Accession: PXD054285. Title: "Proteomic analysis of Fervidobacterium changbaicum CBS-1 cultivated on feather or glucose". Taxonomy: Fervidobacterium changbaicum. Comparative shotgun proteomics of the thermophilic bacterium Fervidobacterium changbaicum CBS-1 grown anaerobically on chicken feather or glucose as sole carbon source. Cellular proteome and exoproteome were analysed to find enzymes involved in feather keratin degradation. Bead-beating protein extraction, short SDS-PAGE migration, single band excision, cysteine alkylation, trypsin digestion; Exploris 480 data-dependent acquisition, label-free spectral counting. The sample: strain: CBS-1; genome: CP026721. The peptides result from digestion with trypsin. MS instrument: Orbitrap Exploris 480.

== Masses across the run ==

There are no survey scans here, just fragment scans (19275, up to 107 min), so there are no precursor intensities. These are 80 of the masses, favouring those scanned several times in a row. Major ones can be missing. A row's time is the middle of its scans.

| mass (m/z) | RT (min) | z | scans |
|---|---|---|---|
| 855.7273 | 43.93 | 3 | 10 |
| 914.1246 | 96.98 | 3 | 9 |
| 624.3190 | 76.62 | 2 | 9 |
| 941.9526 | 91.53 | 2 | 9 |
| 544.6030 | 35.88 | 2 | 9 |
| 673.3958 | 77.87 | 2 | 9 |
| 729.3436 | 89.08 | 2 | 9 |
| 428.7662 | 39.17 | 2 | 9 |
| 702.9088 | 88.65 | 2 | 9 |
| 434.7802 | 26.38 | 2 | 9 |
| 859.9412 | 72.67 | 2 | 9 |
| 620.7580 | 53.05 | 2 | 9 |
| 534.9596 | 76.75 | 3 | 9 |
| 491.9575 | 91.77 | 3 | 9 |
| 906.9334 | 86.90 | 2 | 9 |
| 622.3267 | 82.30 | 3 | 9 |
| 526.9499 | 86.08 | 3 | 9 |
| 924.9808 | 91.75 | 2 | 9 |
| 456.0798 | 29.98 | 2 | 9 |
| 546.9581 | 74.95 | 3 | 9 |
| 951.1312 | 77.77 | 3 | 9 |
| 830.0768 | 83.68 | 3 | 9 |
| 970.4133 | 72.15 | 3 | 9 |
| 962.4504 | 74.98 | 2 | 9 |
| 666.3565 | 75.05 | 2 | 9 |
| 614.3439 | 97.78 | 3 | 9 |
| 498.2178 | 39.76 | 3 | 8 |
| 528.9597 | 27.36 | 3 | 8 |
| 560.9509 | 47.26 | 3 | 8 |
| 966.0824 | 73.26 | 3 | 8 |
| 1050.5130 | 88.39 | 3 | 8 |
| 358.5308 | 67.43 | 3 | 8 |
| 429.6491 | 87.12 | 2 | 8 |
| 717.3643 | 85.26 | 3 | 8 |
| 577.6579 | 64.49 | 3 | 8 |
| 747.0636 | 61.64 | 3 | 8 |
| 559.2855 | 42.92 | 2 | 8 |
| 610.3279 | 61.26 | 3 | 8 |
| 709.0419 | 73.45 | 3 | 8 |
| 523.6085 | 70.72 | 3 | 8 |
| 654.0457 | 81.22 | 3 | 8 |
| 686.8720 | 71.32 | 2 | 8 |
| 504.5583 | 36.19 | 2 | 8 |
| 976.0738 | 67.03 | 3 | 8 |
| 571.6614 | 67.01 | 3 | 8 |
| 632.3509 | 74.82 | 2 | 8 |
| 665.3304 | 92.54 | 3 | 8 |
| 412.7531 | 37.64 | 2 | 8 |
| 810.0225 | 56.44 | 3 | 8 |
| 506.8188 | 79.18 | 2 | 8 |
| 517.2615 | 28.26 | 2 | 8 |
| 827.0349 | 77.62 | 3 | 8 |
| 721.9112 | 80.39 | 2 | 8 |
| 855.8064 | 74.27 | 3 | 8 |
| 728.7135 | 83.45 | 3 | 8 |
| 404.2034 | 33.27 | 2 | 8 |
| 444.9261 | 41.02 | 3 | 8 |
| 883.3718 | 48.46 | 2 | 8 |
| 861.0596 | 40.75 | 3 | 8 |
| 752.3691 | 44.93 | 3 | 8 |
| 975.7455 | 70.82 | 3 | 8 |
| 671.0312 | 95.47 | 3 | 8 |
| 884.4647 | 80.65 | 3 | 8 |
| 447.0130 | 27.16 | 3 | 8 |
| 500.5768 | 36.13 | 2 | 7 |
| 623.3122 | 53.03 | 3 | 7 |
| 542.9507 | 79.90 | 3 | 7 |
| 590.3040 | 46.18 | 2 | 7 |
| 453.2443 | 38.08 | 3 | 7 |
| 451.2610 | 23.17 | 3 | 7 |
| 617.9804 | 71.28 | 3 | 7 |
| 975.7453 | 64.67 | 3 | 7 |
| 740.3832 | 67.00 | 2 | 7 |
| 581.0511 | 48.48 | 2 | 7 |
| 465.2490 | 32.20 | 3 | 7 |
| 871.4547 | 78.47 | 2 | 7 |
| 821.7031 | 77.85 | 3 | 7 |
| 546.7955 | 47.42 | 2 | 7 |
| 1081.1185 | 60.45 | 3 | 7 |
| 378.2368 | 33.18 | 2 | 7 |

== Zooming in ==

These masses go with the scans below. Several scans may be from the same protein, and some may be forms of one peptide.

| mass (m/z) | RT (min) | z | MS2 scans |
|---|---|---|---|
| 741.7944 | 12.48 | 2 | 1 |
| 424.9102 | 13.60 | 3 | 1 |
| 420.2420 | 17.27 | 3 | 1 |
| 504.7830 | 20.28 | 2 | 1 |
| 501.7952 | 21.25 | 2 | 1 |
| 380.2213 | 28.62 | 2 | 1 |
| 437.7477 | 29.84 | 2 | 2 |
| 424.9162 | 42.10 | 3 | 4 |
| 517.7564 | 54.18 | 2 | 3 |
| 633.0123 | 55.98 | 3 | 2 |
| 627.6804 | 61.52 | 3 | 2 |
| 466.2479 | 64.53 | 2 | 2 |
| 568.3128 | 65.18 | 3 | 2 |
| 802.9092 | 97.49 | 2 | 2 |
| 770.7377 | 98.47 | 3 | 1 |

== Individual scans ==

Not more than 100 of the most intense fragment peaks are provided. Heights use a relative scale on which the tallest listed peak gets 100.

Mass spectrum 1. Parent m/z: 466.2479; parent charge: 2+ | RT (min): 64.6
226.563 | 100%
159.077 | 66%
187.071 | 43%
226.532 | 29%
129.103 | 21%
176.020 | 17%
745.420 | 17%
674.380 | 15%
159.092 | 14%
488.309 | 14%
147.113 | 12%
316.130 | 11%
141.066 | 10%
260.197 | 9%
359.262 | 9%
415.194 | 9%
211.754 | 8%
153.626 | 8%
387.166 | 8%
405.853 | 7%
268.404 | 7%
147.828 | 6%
ID: DAAWEVLK [firm, 99%]
Identified fragments: 129.103 y1-H2O; 147.113 y1; 159.077 a2; 159.092 immonium W; 187.071 b2; 260.197 y2; 316.130 internal-WE; 359.262 y3; 387.166 internal-AWE; 415.194 internal-WEV; 488.309 y4; 674.380 y5; 745.420 y6

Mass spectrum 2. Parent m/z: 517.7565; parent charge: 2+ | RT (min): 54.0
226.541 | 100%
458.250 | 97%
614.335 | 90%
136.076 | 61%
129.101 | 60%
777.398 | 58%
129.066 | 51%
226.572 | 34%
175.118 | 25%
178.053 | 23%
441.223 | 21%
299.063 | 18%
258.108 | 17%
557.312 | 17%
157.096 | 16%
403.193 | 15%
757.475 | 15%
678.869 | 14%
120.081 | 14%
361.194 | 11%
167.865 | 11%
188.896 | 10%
ID: GAEYGVPWR [firm, 99%]
Identified fragments: 129.066 b2; 129.101 internal-GV-CO; 136.076 immonium Y; 157.096 internal-GV; 175.118 y1; 258.108 b3; 361.194 y2; 441.223 y3-NH3; 458.250 y3; 557.312 y4; 614.335 y5; 777.398 y6

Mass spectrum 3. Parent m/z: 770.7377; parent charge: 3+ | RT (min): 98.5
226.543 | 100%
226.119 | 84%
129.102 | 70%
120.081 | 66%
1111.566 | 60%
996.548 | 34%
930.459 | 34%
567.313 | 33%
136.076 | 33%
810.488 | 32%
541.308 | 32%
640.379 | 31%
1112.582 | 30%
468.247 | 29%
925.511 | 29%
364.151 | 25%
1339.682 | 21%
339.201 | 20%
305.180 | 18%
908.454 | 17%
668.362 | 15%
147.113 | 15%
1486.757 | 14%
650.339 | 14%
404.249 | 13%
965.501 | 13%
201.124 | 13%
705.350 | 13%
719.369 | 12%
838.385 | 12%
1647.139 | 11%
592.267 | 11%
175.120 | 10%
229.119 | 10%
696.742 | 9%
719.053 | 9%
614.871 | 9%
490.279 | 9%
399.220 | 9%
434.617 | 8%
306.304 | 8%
ID: GVPQIEVTFDIDADGIVHVSAK [firm, 99%]
Identified fragments: 120.081 immonium F; 129.102 a2; 147.113 y1; 201.124 y2-NH3; 226.119 internal-PQ; 229.119 internal-EV; 305.180 y3; 339.201 internal-PQI; 364.151 internal-TFD; 404.249 y4; 468.247 internal-PQIE; 541.308 y5; 567.313 internal-PQIEV; 640.379 y6; 668.362 internal-PQIEVT; 810.488 y8; 908.454 y17^2+; 925.511 y9; 996.548 y10; 1111.566 y11; 1339.682 y13; 1486.757 y14

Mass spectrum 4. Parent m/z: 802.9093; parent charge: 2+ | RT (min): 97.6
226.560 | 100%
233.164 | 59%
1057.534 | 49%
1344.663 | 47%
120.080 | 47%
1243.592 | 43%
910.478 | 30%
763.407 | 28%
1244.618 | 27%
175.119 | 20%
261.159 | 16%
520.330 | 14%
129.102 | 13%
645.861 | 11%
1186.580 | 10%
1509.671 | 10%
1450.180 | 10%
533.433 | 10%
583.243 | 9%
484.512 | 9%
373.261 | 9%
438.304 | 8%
ID: IFTGEFFNEFVVR [firm, 99%]
Identified fragments: 120.080 immonium F; 175.119 y1; 233.164 a2; 261.159 b2; 373.261 y3; 520.330 y4; 763.407 y6; 910.478 y7; 1057.534 y8; 1186.580 y9; 1243.592 y10; 1344.663 y11

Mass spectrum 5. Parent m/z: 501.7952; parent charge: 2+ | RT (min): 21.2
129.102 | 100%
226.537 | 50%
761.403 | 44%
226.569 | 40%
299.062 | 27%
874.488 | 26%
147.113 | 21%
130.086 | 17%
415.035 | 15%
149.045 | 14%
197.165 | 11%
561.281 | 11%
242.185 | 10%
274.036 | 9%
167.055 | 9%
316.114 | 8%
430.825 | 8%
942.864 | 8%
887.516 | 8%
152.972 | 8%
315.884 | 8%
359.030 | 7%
ID: KLTVDEAVK [good, 90%]
Identified fragments: 129.102 y1-H2O; 130.086 y1-NH3; 147.113 y1; 242.185 b2; 316.114 internal-DEA; 561.281 y5; 761.403 y7; 874.488 y8

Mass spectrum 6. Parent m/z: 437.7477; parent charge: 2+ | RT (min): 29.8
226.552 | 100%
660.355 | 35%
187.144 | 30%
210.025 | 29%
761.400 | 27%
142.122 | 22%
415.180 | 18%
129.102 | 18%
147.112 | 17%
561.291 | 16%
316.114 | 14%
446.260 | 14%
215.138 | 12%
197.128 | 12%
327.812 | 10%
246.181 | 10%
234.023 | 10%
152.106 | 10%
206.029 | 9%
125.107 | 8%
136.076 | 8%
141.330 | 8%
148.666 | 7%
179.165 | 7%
Relative to scan 5, the neutral mass is about 128.10 Da lighter. The peaks in common include scan 5's y1, y5 and y7.
ID: LTVDEAVK [firm, 99%]
Identified fragments: 129.102 y1-H2O; 147.112 y1; 187.144 a2; 197.128 b2-H2O; 215.138 b2; 246.181 y2; 316.114 internal-DEA; 415.180 internal-VDEA; 446.260 y4; 561.291 y5; 660.355 y6; 761.400 y7

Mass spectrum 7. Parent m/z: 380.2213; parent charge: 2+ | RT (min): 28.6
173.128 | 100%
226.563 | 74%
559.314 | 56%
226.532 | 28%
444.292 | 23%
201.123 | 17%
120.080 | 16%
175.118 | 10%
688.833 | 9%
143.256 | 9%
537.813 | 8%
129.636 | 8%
ID: TVDVGIR [good, 95%]
Identified fragments: 173.128 a2; 175.118 y1; 201.123 b2; 444.292 y4; 559.314 y5

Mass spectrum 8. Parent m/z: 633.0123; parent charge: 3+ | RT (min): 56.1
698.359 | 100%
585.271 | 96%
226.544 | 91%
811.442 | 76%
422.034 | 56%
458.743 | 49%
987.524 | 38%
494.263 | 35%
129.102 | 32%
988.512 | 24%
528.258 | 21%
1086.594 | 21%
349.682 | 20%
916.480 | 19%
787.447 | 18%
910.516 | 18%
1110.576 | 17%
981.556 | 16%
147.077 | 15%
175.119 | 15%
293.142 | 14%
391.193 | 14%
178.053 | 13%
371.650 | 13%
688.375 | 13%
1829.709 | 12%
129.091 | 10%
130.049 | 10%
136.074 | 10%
ID: M(ox)LKELGVEAVIIGHSER [firm, 99%]
Identified fragments: 175.119 y1; 293.142 y5^2+; 349.682 y6^2+; 391.193 y3; 458.743 b8^2+; 494.263 b9^2+; 528.258 y4; 585.271 y5; 688.375 b6; 698.359 y6; 787.447 b7; 811.442 y7; 910.516 y8; 916.480 b8; 981.556 y9; 987.524 b9; 1086.594 b10; 1110.576 y10

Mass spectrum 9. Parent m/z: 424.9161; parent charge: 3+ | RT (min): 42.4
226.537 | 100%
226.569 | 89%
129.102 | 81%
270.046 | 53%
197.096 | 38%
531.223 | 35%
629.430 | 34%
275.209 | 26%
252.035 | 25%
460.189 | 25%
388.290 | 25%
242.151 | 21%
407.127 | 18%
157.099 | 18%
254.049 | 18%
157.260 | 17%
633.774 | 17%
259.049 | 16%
ID: SPQM(ox)ALGAIIKK [good, 90%]
Identified fragments: 129.102 y1-H2O; 157.099 a2; 242.151 internal-ALG; 275.209 y2; 388.290 y3; 460.189 b4; 531.223 b5; 629.430 y6

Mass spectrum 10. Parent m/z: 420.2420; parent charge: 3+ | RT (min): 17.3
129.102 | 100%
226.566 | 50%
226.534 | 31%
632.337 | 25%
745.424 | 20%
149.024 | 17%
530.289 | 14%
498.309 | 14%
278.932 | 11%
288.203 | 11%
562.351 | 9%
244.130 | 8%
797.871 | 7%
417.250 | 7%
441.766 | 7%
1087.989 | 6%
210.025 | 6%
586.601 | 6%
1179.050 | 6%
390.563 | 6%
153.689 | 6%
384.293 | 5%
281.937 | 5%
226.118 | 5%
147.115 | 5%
ID: AKADKISQELR [good, 95%]
Identified fragments: 288.203 y2; 417.250 y3; 530.289 y9^2+; 632.337 y5; 745.424 y6

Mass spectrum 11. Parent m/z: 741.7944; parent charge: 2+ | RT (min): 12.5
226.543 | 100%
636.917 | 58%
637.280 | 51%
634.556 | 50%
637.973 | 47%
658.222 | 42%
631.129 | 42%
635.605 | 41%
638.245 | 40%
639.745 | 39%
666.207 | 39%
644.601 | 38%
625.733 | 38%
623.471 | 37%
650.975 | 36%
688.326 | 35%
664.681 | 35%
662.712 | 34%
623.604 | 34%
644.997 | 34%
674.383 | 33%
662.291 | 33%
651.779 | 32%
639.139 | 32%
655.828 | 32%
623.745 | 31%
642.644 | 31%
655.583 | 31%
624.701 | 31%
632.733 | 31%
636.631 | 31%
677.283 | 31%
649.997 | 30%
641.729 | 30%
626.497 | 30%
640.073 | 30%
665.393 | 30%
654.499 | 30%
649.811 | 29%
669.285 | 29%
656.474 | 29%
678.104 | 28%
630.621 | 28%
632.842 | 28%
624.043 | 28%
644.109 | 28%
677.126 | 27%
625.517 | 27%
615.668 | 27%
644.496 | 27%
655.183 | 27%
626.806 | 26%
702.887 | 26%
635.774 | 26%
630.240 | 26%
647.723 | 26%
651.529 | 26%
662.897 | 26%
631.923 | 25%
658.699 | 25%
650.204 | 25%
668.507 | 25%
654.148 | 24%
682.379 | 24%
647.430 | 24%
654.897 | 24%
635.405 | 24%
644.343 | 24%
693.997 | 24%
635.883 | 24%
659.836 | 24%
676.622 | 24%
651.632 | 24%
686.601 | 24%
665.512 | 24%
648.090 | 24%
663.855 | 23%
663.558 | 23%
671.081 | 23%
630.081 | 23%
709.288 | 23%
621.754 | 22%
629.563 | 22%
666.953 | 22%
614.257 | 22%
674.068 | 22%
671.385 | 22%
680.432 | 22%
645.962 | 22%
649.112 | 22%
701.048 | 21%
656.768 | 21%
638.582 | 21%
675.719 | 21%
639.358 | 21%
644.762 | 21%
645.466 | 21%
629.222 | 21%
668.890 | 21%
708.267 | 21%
ID: no reliable match

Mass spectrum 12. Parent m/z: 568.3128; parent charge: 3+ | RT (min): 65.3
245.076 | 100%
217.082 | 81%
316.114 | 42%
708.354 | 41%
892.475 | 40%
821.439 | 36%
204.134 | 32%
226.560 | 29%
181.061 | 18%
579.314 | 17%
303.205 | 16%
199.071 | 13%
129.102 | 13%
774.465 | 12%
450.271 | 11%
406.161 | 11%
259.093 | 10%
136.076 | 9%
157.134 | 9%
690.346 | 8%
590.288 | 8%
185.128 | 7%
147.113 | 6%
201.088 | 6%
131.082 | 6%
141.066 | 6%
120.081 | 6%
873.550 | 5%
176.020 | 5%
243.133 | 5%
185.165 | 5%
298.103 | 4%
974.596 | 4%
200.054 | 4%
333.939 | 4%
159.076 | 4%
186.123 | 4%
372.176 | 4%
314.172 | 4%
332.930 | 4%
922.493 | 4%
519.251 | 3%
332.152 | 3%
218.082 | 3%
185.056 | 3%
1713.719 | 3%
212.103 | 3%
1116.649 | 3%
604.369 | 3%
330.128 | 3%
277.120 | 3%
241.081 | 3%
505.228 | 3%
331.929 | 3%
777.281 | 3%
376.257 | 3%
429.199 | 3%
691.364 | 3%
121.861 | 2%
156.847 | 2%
ID: GTAEEVAATVGIDITKK [good, 90%]
Identified fragments: 129.102 y1-H2O; 131.082 a2; 141.066 b2-H2O; 147.113 y1; 159.076 b2; 212.103 b3-H2O; 376.257 y3; 604.369 y5; 774.465 y7; 873.550 y8; 974.596 y9; 1116.649 y11
Another precursor seems to contribute: DEALEEFVGK (2+, m/z 568.78): 204.134 y2; 245.076 b2; 303.205 y3; 316.114 b3; 429.199 b4; 450.271 y4; 579.314 y5; 708.354 y6; 821.439 y7; 892.475 y8

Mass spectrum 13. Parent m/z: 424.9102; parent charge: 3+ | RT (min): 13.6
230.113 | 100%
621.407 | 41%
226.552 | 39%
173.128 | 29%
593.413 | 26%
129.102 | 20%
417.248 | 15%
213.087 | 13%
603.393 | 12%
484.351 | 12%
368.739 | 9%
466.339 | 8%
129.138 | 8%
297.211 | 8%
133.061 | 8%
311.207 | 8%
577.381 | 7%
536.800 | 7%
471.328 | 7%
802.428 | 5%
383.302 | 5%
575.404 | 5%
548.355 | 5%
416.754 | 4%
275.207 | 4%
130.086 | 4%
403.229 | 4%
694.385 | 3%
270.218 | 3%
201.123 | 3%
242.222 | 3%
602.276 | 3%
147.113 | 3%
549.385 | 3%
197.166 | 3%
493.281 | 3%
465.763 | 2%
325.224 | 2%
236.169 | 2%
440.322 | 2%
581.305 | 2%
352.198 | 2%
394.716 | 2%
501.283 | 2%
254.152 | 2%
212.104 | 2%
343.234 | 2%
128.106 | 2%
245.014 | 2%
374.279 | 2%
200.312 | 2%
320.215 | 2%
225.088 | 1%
ID: SIAAKDTDPVKK [firm, 99%]
Identified fragments: 129.102 y1-H2O; 130.086 y1-NH3; 147.113 y1; 173.128 a2; 201.123 b2; 236.169 y4^2+; 254.152 b3-H2O; 275.207 y2; 374.279 y3; 465.763 y8^2+; 471.328 y4; 501.283 y9^2+; 536.800 y10^2+; 802.428 y7

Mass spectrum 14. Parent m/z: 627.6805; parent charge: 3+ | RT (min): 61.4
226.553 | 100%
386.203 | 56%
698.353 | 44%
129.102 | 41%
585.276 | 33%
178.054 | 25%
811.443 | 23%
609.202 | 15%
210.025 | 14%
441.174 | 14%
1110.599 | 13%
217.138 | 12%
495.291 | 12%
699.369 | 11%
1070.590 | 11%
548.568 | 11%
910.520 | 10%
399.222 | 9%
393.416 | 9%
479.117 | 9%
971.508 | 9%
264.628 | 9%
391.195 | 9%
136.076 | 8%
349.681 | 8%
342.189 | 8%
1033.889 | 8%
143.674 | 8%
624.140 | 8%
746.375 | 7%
Relative to scan 8, the neutral mass is about 16.00 Da lighter. Shared peaks include that scan's y3, y5, y6, y6^2+, y7, y8 and y10. Shifted by that mass: that scan's b9 to 971.508, b10 to 1070.590.
ID: MLKELGVEAVIIGHSER [good, 90%]
Identified fragments: 217.138 a2; 264.628 y4^2+; 349.681 y6^2+; 391.195 y3; 399.222 internal-ELGV; 585.276 y5; 698.353 y6; 811.443 y7; 910.520 y8; 971.508 b9; 1070.590 b10; 1110.599 y10

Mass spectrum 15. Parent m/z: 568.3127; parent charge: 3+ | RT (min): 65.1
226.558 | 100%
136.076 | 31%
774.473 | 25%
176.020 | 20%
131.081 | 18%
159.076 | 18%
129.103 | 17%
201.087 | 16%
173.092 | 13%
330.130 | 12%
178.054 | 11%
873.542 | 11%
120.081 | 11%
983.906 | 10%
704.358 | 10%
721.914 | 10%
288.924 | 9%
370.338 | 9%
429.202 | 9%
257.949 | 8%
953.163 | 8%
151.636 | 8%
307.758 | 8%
The same precursor as scan 12 and at about the same time. Shared peaks include scan 12's b2, y7 and y8.
ID: GTAEEVAATVGIDITKK [tentative, 60%]
Identified fragments: 129.103 y1-H2O; 131.081 a2; 159.076 b2; 774.473 y7; 873.542 y8

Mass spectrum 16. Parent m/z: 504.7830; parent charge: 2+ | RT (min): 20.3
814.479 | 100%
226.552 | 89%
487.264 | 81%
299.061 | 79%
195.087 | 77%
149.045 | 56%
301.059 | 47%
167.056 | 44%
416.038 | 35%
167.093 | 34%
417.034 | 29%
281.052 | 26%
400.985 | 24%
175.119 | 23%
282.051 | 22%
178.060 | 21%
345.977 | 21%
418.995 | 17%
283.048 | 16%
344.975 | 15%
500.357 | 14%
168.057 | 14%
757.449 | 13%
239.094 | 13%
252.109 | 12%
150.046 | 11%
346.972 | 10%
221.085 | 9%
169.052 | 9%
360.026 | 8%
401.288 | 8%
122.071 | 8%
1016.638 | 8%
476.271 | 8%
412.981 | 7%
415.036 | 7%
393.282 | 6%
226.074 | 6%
ID: NHLENLLR [fair, 80%]
Identified fragments: 175.119 y1; 252.109 b2; 401.288 y3; 757.449 y6

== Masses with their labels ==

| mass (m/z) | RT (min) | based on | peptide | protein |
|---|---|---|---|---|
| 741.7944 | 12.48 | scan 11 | no label | - |
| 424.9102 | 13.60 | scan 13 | SIAAKDTDPVKK | ABC transporter substrate-binding protein (A0ABX5QRX1) |
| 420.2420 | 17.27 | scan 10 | AKADKISQELR | - |
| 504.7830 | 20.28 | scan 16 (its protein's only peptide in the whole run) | NHLENLLR (uncertain) | Cell division protein ZapB (A0ABX5QRS9), if the peptide is right (rests on one peptide) |
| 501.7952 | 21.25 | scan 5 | KLTVDEAVK | ABC transporter substrate-binding protein (A0ABX5QRX1) |
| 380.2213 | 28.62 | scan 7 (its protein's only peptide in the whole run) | TVDVGIR | Uncharacterized protein (A0ABX5QQC9) (rests on one peptide) |
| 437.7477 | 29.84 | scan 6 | LTVDEAVK | ABC transporter substrate-binding protein (A0ABX5QRX1) |
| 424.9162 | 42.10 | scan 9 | SPQM(ox)ALGAIIKK | - |
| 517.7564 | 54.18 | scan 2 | GAEYGVPWR | ABC transporter substrate-binding protein (A0ABX5QRX1) |
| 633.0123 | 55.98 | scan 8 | M(ox)LKELGVEAVIIGHSER | - |
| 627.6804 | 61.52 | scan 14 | MLKELGVEAVIIGHSER | - |
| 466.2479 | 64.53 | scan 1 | DAAWEVLK | ABC transporter substrate-binding protein (A0ABX5QRX1) |
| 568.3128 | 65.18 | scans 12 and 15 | GTAEEVAATVGIDITKK | - |
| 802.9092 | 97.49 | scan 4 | IFTGEFFNEFVVR | - |
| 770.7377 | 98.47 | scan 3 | GVPQIEVTFDIDADGIVHVSAK | dnaK |

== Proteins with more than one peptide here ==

- Scans 1, 2, 5, 6 and 13: 5 peptides of ABC transporter substrate-binding protein (CBS1_05495, A0ABX5QRX1). These scans cover residues 307-314, 336-347, 352-360 and 386-394 of its 406 residues.